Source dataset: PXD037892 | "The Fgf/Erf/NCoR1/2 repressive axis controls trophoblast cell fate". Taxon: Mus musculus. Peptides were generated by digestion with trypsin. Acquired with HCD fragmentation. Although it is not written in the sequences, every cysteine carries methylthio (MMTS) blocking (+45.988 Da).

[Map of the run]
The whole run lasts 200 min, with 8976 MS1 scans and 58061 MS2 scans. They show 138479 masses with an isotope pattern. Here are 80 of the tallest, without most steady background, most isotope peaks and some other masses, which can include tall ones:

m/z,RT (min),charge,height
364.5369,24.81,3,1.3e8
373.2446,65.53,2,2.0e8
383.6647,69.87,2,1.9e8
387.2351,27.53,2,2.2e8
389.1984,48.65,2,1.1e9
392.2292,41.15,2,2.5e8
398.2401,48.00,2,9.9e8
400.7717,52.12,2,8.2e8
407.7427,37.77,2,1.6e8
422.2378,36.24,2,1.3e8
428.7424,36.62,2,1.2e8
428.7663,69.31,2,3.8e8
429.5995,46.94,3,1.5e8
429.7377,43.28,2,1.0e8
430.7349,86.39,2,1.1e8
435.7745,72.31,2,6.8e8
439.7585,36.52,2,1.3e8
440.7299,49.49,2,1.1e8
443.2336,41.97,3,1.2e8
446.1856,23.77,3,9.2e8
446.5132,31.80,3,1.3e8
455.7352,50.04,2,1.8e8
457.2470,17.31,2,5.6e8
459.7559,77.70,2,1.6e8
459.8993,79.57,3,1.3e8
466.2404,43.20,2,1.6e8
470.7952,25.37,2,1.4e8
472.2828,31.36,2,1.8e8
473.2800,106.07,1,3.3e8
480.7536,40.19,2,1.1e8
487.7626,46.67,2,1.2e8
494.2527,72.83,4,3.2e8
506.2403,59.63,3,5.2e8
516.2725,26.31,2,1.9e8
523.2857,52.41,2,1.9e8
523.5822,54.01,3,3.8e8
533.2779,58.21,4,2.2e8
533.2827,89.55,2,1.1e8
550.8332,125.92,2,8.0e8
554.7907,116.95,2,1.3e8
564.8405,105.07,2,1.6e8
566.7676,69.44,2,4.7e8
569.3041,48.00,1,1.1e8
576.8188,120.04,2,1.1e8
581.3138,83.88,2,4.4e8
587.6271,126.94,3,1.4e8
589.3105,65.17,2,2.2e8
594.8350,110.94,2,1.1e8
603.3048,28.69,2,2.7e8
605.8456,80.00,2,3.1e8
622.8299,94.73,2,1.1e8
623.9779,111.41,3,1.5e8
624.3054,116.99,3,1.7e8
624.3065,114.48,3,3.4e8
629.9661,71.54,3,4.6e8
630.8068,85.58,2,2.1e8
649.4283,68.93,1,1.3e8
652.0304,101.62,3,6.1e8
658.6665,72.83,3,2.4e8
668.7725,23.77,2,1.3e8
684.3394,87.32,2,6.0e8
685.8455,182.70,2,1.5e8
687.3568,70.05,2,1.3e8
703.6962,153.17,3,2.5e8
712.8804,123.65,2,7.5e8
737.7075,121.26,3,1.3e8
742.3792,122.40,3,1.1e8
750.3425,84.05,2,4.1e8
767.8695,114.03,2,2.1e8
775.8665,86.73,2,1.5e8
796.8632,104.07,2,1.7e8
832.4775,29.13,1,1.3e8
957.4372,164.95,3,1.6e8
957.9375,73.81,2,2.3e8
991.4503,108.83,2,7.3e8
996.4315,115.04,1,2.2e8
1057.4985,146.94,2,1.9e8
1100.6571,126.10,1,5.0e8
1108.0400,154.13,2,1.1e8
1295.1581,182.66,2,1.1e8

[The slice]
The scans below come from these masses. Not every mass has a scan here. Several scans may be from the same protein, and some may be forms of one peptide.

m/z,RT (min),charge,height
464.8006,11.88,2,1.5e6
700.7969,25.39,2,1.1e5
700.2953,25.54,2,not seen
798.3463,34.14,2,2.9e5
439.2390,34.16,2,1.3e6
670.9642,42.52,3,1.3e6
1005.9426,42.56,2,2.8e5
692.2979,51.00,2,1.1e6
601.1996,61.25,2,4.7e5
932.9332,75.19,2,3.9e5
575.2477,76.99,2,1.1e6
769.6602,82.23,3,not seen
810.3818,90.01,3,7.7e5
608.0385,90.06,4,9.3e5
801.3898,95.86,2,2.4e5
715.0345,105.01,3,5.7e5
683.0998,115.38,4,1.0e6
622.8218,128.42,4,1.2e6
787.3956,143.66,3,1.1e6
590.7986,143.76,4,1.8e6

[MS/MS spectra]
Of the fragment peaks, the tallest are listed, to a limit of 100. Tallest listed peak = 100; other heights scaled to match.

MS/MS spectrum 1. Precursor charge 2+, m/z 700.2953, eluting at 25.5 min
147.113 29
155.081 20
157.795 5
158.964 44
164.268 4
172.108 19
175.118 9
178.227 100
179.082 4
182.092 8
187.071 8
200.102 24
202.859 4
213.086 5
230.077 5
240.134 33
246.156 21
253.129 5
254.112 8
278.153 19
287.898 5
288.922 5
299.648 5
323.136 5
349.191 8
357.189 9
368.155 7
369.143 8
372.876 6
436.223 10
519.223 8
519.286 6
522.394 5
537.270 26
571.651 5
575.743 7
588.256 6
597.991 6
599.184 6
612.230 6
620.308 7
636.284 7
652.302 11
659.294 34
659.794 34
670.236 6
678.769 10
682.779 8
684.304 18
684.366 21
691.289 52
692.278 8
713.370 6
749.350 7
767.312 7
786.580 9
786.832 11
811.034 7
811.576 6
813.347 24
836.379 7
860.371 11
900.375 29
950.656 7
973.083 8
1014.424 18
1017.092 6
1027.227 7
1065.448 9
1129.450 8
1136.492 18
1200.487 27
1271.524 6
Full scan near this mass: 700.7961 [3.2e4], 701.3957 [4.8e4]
Match: QAADNSEM[Oxidation]TSAMK, probability 0.99
Protein: Transcriptional regulator ATRX (Atrx, Q61687)
Matched peaks: 147.113 y1+, 278.153 y2+, 349.191 y3+, 436.223 y4+, 537.270 y5+, 684.304 y6+, 813.347 y7+, 900.375 y8+, 1014.424 y9+, 1129.450 y10+, 1200.487 y11+, 1271.524 y12+, 200.102 b2+, 620.308 y6-CH4SO+, 749.350 y7-CH4SO+, 836.379 y8-CH4SO+, 1065.448 y10-CH4SO+, 1136.492 y11-CH4SO+, 182.092 b2-H2O+, 253.129 b3-H2O+, 254.112 b3-NH3+, 368.155 b4-H2O+, 369.143 b4-NH3+, 172.108 a2+, 691.289 parent-H2O++

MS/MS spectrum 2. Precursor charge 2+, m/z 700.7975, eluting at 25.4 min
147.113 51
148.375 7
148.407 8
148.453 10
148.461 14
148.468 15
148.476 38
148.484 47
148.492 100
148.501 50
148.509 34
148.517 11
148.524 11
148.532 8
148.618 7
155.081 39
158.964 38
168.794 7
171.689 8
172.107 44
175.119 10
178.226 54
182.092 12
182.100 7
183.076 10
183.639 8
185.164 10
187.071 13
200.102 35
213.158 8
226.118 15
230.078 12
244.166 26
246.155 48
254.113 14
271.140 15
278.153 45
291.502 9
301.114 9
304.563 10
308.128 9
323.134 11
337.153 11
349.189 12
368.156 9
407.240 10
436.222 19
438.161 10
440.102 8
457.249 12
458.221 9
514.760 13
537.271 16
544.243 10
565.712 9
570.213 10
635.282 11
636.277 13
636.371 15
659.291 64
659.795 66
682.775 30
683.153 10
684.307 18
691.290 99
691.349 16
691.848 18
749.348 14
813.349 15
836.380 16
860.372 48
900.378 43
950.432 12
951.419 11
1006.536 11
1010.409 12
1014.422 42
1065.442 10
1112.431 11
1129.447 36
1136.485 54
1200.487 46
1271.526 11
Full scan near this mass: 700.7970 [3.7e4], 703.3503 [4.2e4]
Match: QAADNSEM[Oxidation]TSAMK with an M+1 precursor, probability 0.99
Protein: Transcriptional regulator ATRX (Atrx, Q61687)
Matched peaks: 147.113 y1+, 278.153 y2+, 349.189 y3+, 436.222 y4+, 537.271 y5+, 684.307 y6+, 813.349 y7+, 900.378 y8+, 1014.422 y9+, 1129.447 y10+, 1200.487 y11+, 1271.526 y12+, 200.102 b2+, 271.140 b3+, 749.348 y7-CH4SO+, 836.380 y8-CH4SO+, 1112.431 y10-NH3+, 1136.485 y11-CH4SO+, 182.092 b2-H2O+, 183.076 b2-NH3+, 254.113 b3-NH3+, 368.156 b4-H2O+, 570.213 b6-NH3+, 172.107 a2+, 691.290 parent-H2O++, 301.114 int(ADN)

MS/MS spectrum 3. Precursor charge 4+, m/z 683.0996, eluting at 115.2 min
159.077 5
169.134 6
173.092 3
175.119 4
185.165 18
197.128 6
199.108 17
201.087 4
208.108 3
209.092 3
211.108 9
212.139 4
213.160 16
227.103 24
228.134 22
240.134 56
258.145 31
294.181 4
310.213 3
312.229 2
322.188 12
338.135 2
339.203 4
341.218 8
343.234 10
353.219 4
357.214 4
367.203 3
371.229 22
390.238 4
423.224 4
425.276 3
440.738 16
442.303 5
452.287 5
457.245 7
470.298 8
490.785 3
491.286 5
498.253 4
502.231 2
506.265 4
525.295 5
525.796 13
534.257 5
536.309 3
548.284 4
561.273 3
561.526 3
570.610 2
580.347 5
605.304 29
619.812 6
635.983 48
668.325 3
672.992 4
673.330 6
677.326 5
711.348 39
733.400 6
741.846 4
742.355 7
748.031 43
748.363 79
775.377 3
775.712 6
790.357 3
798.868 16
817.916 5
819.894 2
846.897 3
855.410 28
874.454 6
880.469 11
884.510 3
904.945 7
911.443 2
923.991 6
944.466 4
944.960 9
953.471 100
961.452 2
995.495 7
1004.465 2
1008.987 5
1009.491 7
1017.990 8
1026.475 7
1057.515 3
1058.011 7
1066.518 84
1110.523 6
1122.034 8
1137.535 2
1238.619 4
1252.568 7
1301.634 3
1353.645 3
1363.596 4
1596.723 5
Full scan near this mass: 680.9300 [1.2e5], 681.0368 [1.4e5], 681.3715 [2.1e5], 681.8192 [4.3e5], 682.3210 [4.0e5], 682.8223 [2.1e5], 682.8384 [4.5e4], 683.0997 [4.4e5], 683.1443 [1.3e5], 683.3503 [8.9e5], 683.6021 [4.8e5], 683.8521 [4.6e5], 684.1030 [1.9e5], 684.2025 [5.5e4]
Match: GTVIVQPEPVLNEDKDDFKGPEFR, probability 0.99
Protein: Transcriptional regulator ATRX (Atrx, Q61687)
Matched peaks: 175.119 y1+, 322.188 y2+, 548.284 y4+, 605.304 y5+, 733.400 y6+, 367.203 y6++, 880.469 y7+, 440.738 y7++, 995.495 y8+, 498.253 y8++, 1110.523 y9+, 1238.619 y10+, 619.812 y10++, 1353.645 y11+, 677.326 y11++, 741.846 y12++, 1596.723 y13+, 798.868 y13++, 855.410 y14++, 570.610 y14+++, 904.945 y15++, 953.471 y16++, 635.983 y16+++, 1017.990 y17++, 1066.518 y18++, 711.348 y18+++, 159.077 b2+, 258.145 b3+, 371.229 b4+, 470.298 b5+, 668.325 y11-H2O++, 790.357 y13-NH3++, 846.897 y14-NH3++, 944.466 y16-H2O++, 944.960 y16-NH3++, 1008.987 y17-H2O++, 1057.515 y18-H2O++, 1058.011 y18-NH3++, 1122.034 y19-NH3++, 240.134 b3-H2O+, 353.219 b4-H2O+, 452.287 b5-H2O+, 580.347 b6-H2O+, 343.234 a4+, 442.303 a5+, 169.134 int(PV-CO), 185.165 int(VI-CO), 197.128 int(PV), 199.108 int(PE-CO), 209.092 int(PE-H2O), 213.160 int(VI), 227.103 int(PE), 228.134 int(VQ), 310.213 int(PVL), 312.229 int(VIV), 341.218 int(IVQ), 423.224 int(PEPV), 536.309 int(PEPVL), 742.355 y12++ isotope, 1009.491 y17-H2O++ isotope

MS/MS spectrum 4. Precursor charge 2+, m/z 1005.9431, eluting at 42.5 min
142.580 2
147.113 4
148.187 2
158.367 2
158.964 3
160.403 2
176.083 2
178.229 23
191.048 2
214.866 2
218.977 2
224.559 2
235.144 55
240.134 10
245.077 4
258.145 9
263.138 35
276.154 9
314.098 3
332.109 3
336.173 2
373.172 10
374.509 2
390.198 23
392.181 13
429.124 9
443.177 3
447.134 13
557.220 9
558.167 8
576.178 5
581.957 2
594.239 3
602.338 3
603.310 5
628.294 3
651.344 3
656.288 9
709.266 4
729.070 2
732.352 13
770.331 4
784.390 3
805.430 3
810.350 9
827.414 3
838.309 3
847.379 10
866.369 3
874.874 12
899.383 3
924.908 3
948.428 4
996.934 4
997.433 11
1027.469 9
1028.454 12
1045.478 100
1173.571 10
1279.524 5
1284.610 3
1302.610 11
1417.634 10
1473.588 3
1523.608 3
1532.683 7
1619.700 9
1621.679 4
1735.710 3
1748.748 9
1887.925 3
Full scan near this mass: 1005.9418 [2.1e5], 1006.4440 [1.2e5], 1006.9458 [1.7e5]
Match: YVESDDEKPTDENVNEK, probability 0.99
Protein: Transcriptional regulator ATRX (Atrx, Q61687)
Matched peaks: 147.113 y1+, 276.154 y2+, 390.198 y3+, 603.310 y5+, 732.352 y6+, 847.379 y7+, 948.428 y8+, 1045.478 y9+, 1173.571 y10+, 1302.610 y11+, 1417.634 y12+, 1619.700 y14+, 810.350 y14++, 1748.748 y15+, 874.874 y15++, 263.138 b2+, 392.181 b3+, 594.239 b5+, 709.266 b6+, 838.309 b7+, 1279.524 b11+, 1621.679 b14+, 1735.710 b15+, 258.145 y2-H2O+, 373.172 y3-NH3+, 1027.469 y9-H2O+, 1028.454 y9-NH3+, 1284.610 y11-H2O+, 866.369 y15-NH3++, 235.144 a2+, 996.934 parent-H2O++, 997.433 parent-NH3++, 245.077 int(DE), 314.098 int(ESD-H2O), 332.109 int(ESD), 443.177 int(PTDE), 447.134 int(ESDD), 557.220 int(PTDEN), 656.288 int(PTDENV)

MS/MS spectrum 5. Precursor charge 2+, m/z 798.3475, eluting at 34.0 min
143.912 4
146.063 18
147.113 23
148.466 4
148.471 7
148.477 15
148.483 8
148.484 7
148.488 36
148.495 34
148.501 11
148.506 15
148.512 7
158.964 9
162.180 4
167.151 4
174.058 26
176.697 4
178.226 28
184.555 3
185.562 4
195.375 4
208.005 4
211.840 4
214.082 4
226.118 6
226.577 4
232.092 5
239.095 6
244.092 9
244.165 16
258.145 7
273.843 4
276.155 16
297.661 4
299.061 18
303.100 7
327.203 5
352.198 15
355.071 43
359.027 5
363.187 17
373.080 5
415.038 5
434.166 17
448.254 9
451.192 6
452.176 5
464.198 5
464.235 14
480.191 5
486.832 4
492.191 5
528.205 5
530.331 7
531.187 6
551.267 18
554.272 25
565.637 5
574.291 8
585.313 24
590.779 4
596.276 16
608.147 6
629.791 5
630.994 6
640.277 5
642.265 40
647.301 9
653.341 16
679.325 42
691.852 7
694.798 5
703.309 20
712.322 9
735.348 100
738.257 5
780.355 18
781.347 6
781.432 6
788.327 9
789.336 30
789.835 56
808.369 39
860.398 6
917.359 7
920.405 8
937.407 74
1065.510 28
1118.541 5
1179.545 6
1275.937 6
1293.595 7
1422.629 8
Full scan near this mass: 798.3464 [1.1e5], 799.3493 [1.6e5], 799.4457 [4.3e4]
Match: [Acetyl]-MENNKEEGASTSEK, probability 0.99
Protein: Transcriptional regulator ATRX (Atrx, Q61687)
Matched peaks: 147.113 y1+, 276.155 y2+, 363.187 y3+, 464.235 y4+, 551.267 y5+, 679.325 y7+, 808.369 y8+, 937.407 y9+, 1065.510 y10+, 1179.545 y11+, 1293.595 y12+, 647.301 y12++, 1422.629 y13+, 174.058 b1+, 303.100 b2+, 531.187 b4+, 788.327 b6+, 917.359 b7+, 258.145 y2-H2O+, 703.309 y13-NH3++, 146.063 a1+, 789.336 parent-H2O++, 789.835 parent-NH3++, 244.092 int(EN)

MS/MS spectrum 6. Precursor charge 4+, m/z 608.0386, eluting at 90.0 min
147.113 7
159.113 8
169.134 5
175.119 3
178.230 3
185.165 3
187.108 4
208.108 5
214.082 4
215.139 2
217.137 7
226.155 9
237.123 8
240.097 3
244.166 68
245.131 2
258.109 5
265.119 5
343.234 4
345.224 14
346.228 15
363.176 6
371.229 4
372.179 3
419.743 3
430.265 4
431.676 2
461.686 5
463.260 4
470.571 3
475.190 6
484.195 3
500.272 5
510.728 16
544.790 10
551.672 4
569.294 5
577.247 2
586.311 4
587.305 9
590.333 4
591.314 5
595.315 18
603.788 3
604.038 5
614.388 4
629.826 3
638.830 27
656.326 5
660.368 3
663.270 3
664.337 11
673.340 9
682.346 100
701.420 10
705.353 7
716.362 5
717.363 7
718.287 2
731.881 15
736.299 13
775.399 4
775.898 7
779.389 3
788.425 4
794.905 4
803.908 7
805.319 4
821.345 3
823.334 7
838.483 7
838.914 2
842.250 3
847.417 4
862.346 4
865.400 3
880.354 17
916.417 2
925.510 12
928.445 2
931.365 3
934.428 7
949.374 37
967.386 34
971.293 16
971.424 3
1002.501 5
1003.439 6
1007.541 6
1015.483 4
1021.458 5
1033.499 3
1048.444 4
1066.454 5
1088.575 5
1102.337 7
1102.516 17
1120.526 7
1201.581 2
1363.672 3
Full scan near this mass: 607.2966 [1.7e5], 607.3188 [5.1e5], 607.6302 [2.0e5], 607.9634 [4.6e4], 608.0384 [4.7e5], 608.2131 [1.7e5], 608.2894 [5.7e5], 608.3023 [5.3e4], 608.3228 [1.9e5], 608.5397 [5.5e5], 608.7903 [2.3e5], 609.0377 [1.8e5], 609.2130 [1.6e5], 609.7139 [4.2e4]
Match: KLEESCSGSVSSTYSHSALSVPK, probability 0.99
Protein: Transcriptional regulator ATRX (Atrx, Q61687)
Matched peaks: 147.113 y1+, 244.166 y2+, 343.234 y3+, 430.265 y4+, 614.388 y6+, 701.420 y7+, 838.483 y8+, 419.743 y8++, 925.510 y9+, 463.260 y9++, 1088.575 y10+, 544.790 y10++, 595.315 y11++, 638.830 y12++, 682.346 y13++, 731.881 y14++, 775.399 y15++, 803.908 y16++, 847.417 y17++, 371.229 b3+, 500.272 b4+, 587.305 b5+, 736.299 b6+, 823.334 b7+, 880.354 b8+, 967.386 b9+, 484.195 b9++, 1066.454 b10+, 577.247 b11++, 226.155 y2-H2O+, 586.311 y11-H2O++, 629.826 y12-H2O++, 673.340 y13-H2O++, 794.905 y16-H2O++, 838.914 y17-NH3++, 569.294 b5-H2O+, 718.287 b6-H2O+, 805.319 b7-H2O+, 862.346 b8-H2O+, 431.676 b8-H2O++, 949.374 b9-H2O+, 475.190 b9-H2O++, 1048.444 b10-H2O+, 603.788 parent-NH3++++, 159.113 int(SV-CO), 187.108 int(SV), 237.123 int(TY-CO), 265.119 int(TY), 372.179 int(LEE), 604.038 parent-NH3++++ isotope, 775.898 y15++ isotope

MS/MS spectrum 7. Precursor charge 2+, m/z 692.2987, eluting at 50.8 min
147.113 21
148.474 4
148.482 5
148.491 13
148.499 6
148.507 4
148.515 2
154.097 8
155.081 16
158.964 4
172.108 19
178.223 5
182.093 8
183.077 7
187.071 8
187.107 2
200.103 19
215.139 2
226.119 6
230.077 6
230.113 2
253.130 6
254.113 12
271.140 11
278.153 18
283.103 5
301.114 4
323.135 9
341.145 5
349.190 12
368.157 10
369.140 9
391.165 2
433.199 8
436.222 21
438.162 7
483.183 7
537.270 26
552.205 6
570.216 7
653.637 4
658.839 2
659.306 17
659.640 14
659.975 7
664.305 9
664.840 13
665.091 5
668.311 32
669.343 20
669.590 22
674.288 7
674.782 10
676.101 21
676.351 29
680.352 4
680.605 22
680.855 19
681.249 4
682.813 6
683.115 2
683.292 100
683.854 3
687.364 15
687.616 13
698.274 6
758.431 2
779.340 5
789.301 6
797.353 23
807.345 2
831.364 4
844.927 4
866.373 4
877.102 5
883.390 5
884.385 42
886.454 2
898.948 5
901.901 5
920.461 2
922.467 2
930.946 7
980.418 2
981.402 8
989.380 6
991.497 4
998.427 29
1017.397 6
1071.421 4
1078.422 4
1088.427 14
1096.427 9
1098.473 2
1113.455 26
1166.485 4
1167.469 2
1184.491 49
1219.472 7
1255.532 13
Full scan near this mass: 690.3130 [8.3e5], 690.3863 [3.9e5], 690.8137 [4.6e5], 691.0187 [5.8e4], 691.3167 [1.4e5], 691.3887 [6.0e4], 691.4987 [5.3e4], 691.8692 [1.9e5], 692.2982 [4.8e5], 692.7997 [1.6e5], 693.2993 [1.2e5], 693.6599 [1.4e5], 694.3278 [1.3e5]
Relative to scan 1, this peptide measures about 15.99 Da lighter. Shared peaks include scan 1's b2+, y1+, y2+, y3+, y4+ and y5+. Shifted by that mass: that scan's y6+ to 668.311, y7+ to 797.353, y8+ to 884.385, y9+ to 998.427, y10+ to 1113.455.
Match: QAADNSEMTSAMK, probability 0.99
Protein: Transcriptional regulator ATRX (Atrx, Q61687)
Matched peaks: 147.113 y1+, 278.153 y2+, 349.190 y3+, 436.222 y4+, 537.270 y5+, 668.311 y6+, 797.353 y7+, 884.385 y8+, 998.427 y9+, 1113.455 y10+, 1184.491 y11+, 1255.532 y12+, 200.103 b2+, 271.140 b3+, 779.340 y7-H2O+, 866.373 y8-H2O+, 980.418 y9-H2O+, 981.402 y9-NH3+, 1096.427 y10-NH3+, 1166.485 y11-H2O+, 1167.469 y11-NH3+, 182.093 b2-H2O+, 183.077 b2-NH3+, 253.130 b3-H2O+, 254.113 b3-NH3+, 368.157 b4-H2O+, 369.140 b4-NH3+, 483.183 b5-NH3+, 570.216 b6-NH3+, 698.274 b7-H2O+, 1017.397 b10-H2O+, 1088.427 b11-H2O+, 1219.472 b12-H2O+, 172.108 a2+, 683.292 parent-H2O++, 187.071 int(AD), 230.077 int(DN), 301.114 int(ADN), 391.165 int(MTSA)

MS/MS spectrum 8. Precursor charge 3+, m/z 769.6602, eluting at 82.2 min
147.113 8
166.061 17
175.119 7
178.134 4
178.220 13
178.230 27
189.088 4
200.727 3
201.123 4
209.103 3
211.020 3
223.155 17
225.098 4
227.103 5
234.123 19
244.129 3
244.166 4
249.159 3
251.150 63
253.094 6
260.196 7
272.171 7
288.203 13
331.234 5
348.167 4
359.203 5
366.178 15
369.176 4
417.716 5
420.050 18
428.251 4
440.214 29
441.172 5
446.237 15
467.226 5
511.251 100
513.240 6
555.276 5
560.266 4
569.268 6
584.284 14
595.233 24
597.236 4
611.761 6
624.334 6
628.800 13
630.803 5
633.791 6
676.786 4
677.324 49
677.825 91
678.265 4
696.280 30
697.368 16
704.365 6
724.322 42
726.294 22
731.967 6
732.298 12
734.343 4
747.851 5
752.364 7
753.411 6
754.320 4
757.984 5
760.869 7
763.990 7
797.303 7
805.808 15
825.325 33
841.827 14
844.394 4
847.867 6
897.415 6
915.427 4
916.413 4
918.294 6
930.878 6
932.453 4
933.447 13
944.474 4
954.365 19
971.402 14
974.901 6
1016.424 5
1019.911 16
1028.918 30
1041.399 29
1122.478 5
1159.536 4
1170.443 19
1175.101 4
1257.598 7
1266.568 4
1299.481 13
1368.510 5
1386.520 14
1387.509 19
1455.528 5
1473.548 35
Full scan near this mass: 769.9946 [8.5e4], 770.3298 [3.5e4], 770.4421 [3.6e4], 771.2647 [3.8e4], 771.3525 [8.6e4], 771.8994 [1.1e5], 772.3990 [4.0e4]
Match: LHDFLAHSSEESEETCSSPR, probability 0.98
Protein: Transcriptional regulator ATRX (Atrx, Q61687)
Matched peaks: 175.119 y1+, 272.171 y2+, 359.203 y3+, 446.237 y4+, 595.233 y5+, 696.280 y6+, 825.325 y7+, 954.365 y8+, 1041.399 y9+, 1170.443 y10+, 1299.481 y11+, 1386.520 y12+, 1473.548 y13+, 805.808 y14++, 971.402 y17++, 1028.918 y18++, 731.967 y19+++, 251.150 b2+, 366.178 b3+, 513.240 b4+, 697.368 b6+, 417.716 b7++, 569.268 b10++, 1266.568 b11+, 633.791 b11++, 678.265 y6-H2O+, 1368.510 y12-H2O+, 1455.528 y13-H2O+, 1019.911 y18-H2O++, 348.167 b3-H2O+, 560.266 b10-H2O++, 847.867 b15-H2O++, 223.155 a2+, 763.990 parent-NH3+++, 209.103 int(AH), 225.098 int(HS), 253.094 int(HD), 441.172 int(HSSE), 732.298 y19+++ isotope

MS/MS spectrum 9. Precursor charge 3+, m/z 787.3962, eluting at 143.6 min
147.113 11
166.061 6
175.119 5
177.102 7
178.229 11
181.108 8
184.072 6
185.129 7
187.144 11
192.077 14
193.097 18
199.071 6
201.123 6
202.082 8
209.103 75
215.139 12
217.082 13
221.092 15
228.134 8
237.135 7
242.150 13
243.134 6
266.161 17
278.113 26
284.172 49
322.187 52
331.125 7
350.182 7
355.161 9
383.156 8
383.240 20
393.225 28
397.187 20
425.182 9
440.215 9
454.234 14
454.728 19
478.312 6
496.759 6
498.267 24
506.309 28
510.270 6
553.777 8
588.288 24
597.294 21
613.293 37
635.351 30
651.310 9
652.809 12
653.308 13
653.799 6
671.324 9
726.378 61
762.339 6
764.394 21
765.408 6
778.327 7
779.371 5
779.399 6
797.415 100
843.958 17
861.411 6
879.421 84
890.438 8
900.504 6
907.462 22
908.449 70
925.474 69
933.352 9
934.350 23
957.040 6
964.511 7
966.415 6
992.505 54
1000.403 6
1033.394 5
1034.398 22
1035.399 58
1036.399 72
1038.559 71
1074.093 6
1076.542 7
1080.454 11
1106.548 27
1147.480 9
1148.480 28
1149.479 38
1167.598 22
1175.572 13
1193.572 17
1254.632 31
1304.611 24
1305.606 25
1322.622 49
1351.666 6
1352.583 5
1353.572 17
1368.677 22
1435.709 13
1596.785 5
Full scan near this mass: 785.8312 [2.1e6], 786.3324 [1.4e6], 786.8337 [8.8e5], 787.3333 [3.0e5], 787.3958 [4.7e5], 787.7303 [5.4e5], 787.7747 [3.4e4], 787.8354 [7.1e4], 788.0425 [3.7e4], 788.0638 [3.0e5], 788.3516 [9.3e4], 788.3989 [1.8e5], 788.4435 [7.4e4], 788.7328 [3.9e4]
Match: AHLALEEDLNSEIQALDDVHK, probability 0.99
Protein: Transcriptional regulator ATRX (Atrx, Q61687)
Matched peaks: 147.113 y1+, 284.172 y2+, 383.240 y3+, 498.267 y4+, 613.293 y5+, 726.378 y6+, 797.415 y7+, 925.474 y8+, 1038.559 y9+, 1167.598 y10+, 1254.632 y11+, 1368.677 y12+, 1596.785 y14+, 1076.542 y19++, 209.103 b2+, 322.187 b3+, 393.225 b4+, 506.309 b5+, 635.351 b6+, 764.394 b7+, 879.421 b8+, 440.215 b8++, 992.505 b9+, 496.759 b9++, 1106.548 b10+, 553.777 b10++, 1193.572 b11+, 597.294 b11++, 1322.622 b12+, 1435.709 b13+, 266.161 y2-H2O+, 779.399 y7-H2O+, 907.462 y8-H2O+, 908.449 y8-NH3+, 454.234 y8-H2O++, 454.728 y8-NH3++, 861.411 b8-H2O+, 1175.572 b11-H2O+, 588.288 b11-H2O++, 1304.611 b12-H2O+, 1305.606 b12-NH3+, 652.809 b12-H2O++, 653.308 b12-NH3++, 181.108 a2+, 478.312 a5+, 964.511 a9+, 184.072 int(NS-H2O), 185.129 int(LA), 199.071 int(SE-H2O), 202.082 int(NS), 215.139 int(LE-CO), 217.082 int(SE), 228.134 int(LN), 237.135 int(VH), 242.150 int(IQ), 243.134 int(LE), 331.125 int(NSE)

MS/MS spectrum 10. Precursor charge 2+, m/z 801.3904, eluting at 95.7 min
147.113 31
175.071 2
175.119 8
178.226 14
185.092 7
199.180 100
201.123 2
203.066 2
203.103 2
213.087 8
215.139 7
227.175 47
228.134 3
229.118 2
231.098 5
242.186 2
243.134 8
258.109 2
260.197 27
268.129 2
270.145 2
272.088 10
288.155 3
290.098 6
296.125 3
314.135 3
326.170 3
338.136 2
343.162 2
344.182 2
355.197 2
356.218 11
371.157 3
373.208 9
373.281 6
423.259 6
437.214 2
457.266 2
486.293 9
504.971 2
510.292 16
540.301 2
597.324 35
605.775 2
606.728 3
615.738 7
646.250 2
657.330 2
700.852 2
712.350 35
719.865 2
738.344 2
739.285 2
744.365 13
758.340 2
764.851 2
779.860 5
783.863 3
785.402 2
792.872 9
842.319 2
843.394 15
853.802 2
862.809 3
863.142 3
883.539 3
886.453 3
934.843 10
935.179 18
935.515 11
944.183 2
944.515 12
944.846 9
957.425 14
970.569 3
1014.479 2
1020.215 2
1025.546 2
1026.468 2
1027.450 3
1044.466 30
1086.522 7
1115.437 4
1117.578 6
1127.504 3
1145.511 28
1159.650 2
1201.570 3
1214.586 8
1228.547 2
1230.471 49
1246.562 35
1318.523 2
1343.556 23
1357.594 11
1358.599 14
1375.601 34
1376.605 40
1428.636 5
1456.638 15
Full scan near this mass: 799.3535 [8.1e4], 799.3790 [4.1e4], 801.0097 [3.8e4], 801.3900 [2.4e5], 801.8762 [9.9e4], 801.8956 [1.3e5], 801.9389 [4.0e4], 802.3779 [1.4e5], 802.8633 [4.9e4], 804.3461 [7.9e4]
Match: LIETTSNMN[Deamidated]SSYIK, probability 0.99
Protein: Transcriptional regulator ATRX (Atrx, Q61687)
Matched peaks: 147.113 y1+, 260.197 y2+, 423.259 y3+, 510.292 y4+, 597.324 y5+, 712.350 y6+, 843.394 y7+, 957.425 y8+, 1044.466 y9+, 1145.511 y10+, 1246.562 y11+, 1375.601 y12+, 227.175 b2+, 356.218 b3+, 457.266 b4+, 242.186 y2-H2O+, 1127.504 y10-H2O+, 1228.547 y11-H2O+, 1357.594 y12-H2O+, 540.301 b5-H2O+, 199.180 a2+, 792.872 parent-NH3++, 175.071 int(SS), 185.092 int(TT-H2O), 203.066 int(N[Deamidated]S), 203.103 int(TT), 213.087 int(ET-H2O), 215.139 int(IE-CO), 231.098 int(ET), 243.134 int(IE), 272.088 int(N[Deamidated]SS-H2O), 290.098 int(N[Deamidated]SS), 326.170 int(IET-H2O), 338.136 int(SSY), 344.182 int(IET), 1358.599 y12-H2O+ isotope, 1376.605 y12+ isotope

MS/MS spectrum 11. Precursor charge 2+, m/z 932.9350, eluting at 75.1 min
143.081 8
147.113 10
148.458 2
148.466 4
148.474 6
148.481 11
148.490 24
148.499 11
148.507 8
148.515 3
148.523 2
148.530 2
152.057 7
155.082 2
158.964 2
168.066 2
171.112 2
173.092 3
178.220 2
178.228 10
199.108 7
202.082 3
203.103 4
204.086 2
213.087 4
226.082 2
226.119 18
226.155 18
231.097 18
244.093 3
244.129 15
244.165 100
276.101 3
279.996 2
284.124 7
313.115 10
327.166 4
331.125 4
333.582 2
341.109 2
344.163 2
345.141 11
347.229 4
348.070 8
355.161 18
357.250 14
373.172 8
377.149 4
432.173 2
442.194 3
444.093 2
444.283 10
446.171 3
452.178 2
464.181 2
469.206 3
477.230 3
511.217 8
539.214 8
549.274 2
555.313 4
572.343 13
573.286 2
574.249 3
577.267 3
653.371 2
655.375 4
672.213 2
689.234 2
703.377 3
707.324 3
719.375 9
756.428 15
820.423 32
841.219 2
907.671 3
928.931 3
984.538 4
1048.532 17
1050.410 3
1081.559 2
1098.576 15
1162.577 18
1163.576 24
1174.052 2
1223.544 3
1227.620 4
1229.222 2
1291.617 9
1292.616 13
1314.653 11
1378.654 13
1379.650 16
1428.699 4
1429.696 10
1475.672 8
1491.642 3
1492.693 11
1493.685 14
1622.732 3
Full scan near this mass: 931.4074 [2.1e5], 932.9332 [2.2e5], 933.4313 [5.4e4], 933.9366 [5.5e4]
Match: AATENSENDITM[Oxidation]QSLPK, probability 0.99
Protein: Transcriptional regulator ATRX (Atrx, Q61687)
Matched peaks: 147.113 y1+, 244.165 y2+, 357.250 y3+, 444.283 y4+, 572.343 y5+, 719.375 y6+, 820.423 y7+, 1048.532 y9+, 1162.577 y10+, 1291.617 y11+, 1378.654 y12+, 1492.693 y13+, 143.081 b2+, 244.129 b3+, 373.172 b4+, 574.249 b6+, 226.155 y2-H2O+, 555.313 y5-NH3+, 655.375 y6-CH4SO+, 756.428 y7-CH4SO+, 984.538 y9-CH4SO+, 1098.576 y10-CH4SO+, 1227.620 y11-CH4SO+, 1314.653 y12-CH4SO+, 1428.699 y13-CH4SO+, 1475.672 y13-NH3+, 226.119 b3-H2O+, 355.161 b4-H2O+, 469.206 b5-H2O+, 155.082 int(AT-H2O), 173.092 int(AT), 202.082 int(NS), 203.103 int(TE-CO), 213.087 int(TE-H2O), 226.082 int(EN-H2O), 231.097 int(TE), 244.093 int(EN), 276.101 int(M[Oxidation]Q), 313.115 int(ENS-H2O), 331.125 int(ENS), 345.141 int(TEN), 377.149 int(TM[Oxidation]Q), 432.173 int(TENS), 464.181 int(TM[Oxidation]QS), 1163.576 y10+ isotope, 1292.616 y11+ isotope, 1379.650 y12+ isotope, 1493.685 y13+ isotope

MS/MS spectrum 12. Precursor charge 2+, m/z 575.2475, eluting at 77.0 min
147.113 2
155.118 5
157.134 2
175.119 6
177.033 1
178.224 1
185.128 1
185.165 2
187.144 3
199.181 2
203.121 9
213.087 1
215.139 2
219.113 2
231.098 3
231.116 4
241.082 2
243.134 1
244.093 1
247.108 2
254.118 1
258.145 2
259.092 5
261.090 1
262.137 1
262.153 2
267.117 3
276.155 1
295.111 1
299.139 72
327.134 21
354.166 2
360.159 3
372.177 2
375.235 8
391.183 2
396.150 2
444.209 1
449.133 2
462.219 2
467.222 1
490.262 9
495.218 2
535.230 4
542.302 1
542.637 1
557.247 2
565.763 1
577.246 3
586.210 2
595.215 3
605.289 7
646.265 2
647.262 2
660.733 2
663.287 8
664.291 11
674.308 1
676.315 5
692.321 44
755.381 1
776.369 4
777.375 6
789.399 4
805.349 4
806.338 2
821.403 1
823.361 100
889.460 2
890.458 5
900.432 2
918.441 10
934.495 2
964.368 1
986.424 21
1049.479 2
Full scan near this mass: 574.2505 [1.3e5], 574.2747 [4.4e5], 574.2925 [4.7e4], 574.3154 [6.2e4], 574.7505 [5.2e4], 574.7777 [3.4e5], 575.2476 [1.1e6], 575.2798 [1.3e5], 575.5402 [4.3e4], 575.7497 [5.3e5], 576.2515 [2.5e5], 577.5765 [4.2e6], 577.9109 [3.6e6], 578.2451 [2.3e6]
Match: YYMSDDISR, probability 0.99
Protein: Transcriptional regulator ATRX (Atrx, Q61687)
Matched peaks: 175.119 y1+, 262.153 y2+, 375.235 y3+, 490.262 y4+, 605.289 y5+, 692.321 y6+, 823.361 y7+, 986.424 y8+, 327.134 b2+, 674.308 y6-H2O+, 805.349 y7-H2O+, 806.338 y7-NH3+, 299.139 a2+, 267.117 int(YM-CO), 295.111 int(YM), 449.133 int(MSDD)

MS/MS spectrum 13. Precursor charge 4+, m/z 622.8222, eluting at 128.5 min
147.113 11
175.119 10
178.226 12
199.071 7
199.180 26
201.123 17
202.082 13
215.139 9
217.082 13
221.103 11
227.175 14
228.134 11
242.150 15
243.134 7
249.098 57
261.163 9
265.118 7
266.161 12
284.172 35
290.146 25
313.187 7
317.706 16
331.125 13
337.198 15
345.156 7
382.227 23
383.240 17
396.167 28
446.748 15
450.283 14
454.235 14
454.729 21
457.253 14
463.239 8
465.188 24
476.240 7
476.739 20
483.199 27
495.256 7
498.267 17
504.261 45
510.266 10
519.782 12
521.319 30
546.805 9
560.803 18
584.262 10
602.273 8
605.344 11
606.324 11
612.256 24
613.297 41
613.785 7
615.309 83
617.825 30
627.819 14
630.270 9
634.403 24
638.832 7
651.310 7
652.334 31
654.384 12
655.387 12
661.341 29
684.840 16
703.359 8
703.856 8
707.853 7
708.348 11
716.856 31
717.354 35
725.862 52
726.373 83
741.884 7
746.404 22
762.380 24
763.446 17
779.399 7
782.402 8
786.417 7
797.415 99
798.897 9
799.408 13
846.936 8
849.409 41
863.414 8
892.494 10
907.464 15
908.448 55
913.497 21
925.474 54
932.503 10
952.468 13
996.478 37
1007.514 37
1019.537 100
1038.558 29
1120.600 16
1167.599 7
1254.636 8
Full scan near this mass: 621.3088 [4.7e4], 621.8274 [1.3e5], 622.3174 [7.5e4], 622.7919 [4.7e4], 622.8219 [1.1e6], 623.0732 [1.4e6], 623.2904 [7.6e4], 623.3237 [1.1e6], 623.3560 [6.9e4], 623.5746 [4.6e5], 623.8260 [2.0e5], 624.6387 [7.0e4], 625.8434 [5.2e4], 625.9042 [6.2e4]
Compared with scan 9, this peptide measures about 128.09 Da heavier. Recurring here: scan 9's y4+, y5+, y6+, y7+, y8+, y9+, y10+ and y11+. Shifted by that mass: that scan's b2+ to 337.198 (b3+ here), b3+ to 450.283 (b4+ here), b4+ to 521.319 (b5+ here), b5+ to 634.403 (b6+ here), b6+ to 763.446 (b7+ here).
Match: KAHLALEEDLNSEIQALDDVHK, probability 0.99
Protein: Transcriptional regulator ATRX (Atrx, Q61687)
Matched peaks: 147.113 y1+, 284.172 y2+, 383.240 y3+, 498.267 y4+, 613.297 y5+, 726.373 y6+, 797.415 y7+, 925.474 y8+, 463.239 y8++, 1038.558 y9+, 519.782 y9++, 1167.599 y10+, 1254.636 y11+, 627.819 y11++, 684.840 y12++, 798.897 y14++, 863.414 y15++, 337.198 b3+, 450.283 b4+, 521.319 b5+, 261.163 b5++, 634.403 b6+, 317.706 b6++, 763.446 b7+, 382.227 b7++, 892.494 b8+, 446.748 b8++, 1007.514 b9+, 504.261 b9++, 1120.600 b10+, 560.803 b10++, 617.825 b11++, 661.341 b12++, 725.862 b13++, 782.402 b14++, 266.161 y2-H2O+, 779.399 y7-H2O+, 907.464 y8-H2O+, 908.448 y8-NH3+, 454.235 y8-H2O++, 454.729 y8-NH3++, 495.256 b9-H2O++, 652.334 b12-H2O++, 716.856 b13-H2O++, 717.354 b13-NH3++, 199.071 int(SE-H2O), 202.082 int(NS), 215.139 int(LE-CO), 217.082 int(SE), 228.134 int(LN), 242.150 int(IQ), 243.134 int(LE), 313.187 int(IQA), 331.125 int(NSE)

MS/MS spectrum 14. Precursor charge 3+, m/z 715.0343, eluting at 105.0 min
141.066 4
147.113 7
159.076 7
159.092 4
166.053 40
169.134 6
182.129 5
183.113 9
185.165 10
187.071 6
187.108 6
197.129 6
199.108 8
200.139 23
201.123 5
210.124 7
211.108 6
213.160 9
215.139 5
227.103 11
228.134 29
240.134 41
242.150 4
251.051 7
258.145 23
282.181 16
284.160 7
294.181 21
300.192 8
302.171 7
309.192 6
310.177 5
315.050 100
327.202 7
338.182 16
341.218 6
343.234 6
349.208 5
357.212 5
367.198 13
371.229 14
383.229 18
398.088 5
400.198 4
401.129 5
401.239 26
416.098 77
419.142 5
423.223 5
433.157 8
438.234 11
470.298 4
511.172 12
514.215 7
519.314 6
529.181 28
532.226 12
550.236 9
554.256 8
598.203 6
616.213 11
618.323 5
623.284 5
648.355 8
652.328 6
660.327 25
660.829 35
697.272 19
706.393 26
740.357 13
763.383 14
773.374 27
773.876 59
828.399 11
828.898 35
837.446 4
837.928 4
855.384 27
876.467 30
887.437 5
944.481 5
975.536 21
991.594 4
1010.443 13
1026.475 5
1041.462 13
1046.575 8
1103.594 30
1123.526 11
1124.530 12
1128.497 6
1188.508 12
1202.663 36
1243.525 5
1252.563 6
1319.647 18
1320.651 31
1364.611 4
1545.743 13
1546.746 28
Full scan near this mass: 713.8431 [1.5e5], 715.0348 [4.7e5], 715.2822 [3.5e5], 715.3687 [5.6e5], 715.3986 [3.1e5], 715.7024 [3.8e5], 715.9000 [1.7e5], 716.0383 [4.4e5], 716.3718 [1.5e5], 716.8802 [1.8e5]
Compared with scan 3, this peptide measures about 586.29 Da lighter. Recurring here: scan 3's b2+, b3+, b4+ and b5+. Moved by the same mass, divided by the ion's charge: that scan's y6+ to 147.113 (y1+ here), y7+ to 294.181 (y2+ here), y10+ to 652.328 (y5+ here), y13+ to 1010.443 (y8+ here), y16++ to 660.327 (y11++ here).
Match: GTVIVQPEPVLNEDKDDFK, probability 0.99
Protein: Transcriptional regulator ATRX (Atrx, Q61687)
Matched peaks: 147.113 y1+, 294.181 y2+, 652.328 y5+, 1010.443 y8+, 1123.526 y9+, 1319.647 y11+, 660.327 y11++, 1545.743 y13+, 773.374 y13++, 159.076 b2+, 258.145 b3+, 371.229 b4+, 470.298 b5+, 828.399 y14-H2O++, 828.898 y14-NH3++, 141.066 b2-H2O+, 240.134 b3-H2O+, 343.234 a4+, 660.829 y11++ isotope, 1124.530 y9+ isotope
Likely co-fragmented peptide: QVVGAVIDEGLTTK/2 at m/z 715.40, with 228.134 b2+, 327.202 b3+, 349.208 y3+, 519.314 y5+, 648.355 y6+, 763.383 y7+, 876.467 y8+, 975.536 y9+, 1046.575 y10+, 1103.594 y11+, 1202.663 y12+

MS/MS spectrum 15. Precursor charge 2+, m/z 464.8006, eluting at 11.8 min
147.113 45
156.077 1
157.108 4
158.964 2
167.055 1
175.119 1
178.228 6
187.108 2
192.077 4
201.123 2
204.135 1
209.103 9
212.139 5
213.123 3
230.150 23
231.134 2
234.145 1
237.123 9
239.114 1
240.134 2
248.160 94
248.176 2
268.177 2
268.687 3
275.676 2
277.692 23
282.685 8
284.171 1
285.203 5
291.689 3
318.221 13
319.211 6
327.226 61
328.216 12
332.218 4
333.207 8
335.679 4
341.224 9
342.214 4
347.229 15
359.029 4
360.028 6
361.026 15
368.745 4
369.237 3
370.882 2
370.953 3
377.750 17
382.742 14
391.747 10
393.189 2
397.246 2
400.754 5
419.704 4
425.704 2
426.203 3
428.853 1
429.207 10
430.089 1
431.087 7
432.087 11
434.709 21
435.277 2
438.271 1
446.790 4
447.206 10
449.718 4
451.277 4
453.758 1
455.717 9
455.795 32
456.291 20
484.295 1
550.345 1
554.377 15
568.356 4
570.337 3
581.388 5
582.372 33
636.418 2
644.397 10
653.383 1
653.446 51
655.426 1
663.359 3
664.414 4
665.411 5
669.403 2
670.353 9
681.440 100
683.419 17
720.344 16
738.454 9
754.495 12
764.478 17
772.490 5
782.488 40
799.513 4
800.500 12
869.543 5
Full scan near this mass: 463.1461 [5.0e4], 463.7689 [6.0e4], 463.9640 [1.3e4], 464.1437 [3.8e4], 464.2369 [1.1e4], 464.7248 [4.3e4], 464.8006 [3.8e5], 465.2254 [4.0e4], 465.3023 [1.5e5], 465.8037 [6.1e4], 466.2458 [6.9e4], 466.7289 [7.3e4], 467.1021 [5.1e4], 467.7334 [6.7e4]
Match: RKPSIVTK, probability 0.95
Protein: Transcriptional regulator ATRX (Atrx, Q61687)
Matched peaks: 147.113 y1+, 248.160 y2+, 347.229 y3+, 644.397 y6+, 772.490 y7+, 285.203 b2+, 582.372 b5+, 291.689 b5++, 681.440 b6+, 341.224 b6++, 782.488 b7+, 391.747 b7++, 230.150 y2-H2O+, 231.134 y2-NH3+, 268.177 b2-NH3+, 451.277 b4-H2O+, 282.685 b5-H2O++, 664.414 b6-NH3+, 332.218 b6-H2O++, 764.478 b7-H2O+, 382.742 b7-H2O++, 554.377 a5+, 653.446 a6+, 754.495 a7+, 455.795 parent-H2O++, 456.291 parent-NH3++, 201.123 int(SI), 397.246 int(PSIV)

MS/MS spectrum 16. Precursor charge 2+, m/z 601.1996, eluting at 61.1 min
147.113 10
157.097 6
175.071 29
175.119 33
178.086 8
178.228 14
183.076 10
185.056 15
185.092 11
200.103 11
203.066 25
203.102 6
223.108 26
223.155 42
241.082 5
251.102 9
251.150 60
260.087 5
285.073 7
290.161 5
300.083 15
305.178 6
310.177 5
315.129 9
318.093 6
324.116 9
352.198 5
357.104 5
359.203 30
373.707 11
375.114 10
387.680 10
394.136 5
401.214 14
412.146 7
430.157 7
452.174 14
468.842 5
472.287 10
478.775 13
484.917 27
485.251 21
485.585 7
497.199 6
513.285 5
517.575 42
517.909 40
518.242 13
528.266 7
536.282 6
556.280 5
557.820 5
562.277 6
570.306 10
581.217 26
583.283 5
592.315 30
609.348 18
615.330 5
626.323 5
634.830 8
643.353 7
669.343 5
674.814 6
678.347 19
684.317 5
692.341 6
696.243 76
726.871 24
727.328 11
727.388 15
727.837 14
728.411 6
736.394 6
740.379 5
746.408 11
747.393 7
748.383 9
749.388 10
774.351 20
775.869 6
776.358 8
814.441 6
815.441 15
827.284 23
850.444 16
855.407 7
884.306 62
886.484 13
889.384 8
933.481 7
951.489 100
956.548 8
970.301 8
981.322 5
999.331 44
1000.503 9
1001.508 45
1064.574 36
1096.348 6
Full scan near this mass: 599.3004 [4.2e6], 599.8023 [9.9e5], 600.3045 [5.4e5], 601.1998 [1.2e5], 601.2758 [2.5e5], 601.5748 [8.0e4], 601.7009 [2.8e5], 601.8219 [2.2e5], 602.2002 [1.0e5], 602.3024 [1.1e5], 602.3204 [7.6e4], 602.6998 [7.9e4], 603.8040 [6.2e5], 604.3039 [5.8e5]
Match: DSDGMDEQCR, probability 0.99
Protein: Transcriptional regulator ATRX (Atrx, Q61687)
Matched peaks: 175.119 y1+, 324.116 y2+, 452.174 y3+, 581.217 y4+, 696.243 y5+, 827.284 y6+, 884.306 y7+, 999.331 y8+, 203.066 b2+, 318.093 b3+, 375.114 b4+, 981.322 y8-H2O+, 185.056 b2-H2O+, 300.083 b3-H2O+, 357.104 b4-H2O+, 175.071 a2+, 260.087 int(SDG)

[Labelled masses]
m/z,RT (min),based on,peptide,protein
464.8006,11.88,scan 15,RKPSIVTK,Atrx
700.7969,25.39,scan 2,QAADNSEM[Oxidation]TSAMK with an M+1 precursor,Atrx
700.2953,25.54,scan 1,QAADNSEM[Oxidation]TSAMK,Atrx
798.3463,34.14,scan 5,[Acetyl]-MENNKEEGASTSEK,Atrx
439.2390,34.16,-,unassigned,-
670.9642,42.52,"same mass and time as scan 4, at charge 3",YVESDDEKPTDENVNEK,Atrx
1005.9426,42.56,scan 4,YVESDDEKPTDENVNEK,Atrx
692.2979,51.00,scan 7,QAADNSEMTSAMK,Atrx
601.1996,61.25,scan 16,DSDGMDEQCR,Atrx
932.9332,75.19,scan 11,AATENSENDITM[Oxidation]QSLPK,Atrx
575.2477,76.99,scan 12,YYMSDDISR,Atrx
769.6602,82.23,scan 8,LHDFLAHSSEESEETCSSPR,Atrx
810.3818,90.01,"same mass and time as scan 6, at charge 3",KLEESCSGSVSSTYSHSALSVPK,Atrx
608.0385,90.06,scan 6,KLEESCSGSVSSTYSHSALSVPK,Atrx
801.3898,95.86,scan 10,LIETTSNMN[Deamidated]SSYIK,Atrx
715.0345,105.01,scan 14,GTVIVQPEPVLNEDKDDFK,Atrx
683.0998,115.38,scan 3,GTVIVQPEPVLNEDKDDFKGPEFR,Atrx
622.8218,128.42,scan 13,KAHLALEEDLNSEIQALDDVHK,Atrx
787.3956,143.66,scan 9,AHLALEEDLNSEIQALDDVHK,Atrx
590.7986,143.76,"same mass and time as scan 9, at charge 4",AHLALEEDLNSEIQALDDVHK,Atrx

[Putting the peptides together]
- Scans 1, 2, 3, 4, 5, 6, 7, 8, 9, 10, 11, 12, 13, 14, 15 and 16: 14 peptides of Transcriptional regulator ATRX (Atrx, Q61687). These scans cover residues 18-37, 57-70, 81-146, 202-220, 329-351, 360-373, 377-389 and 405-426 of its 2476 residues.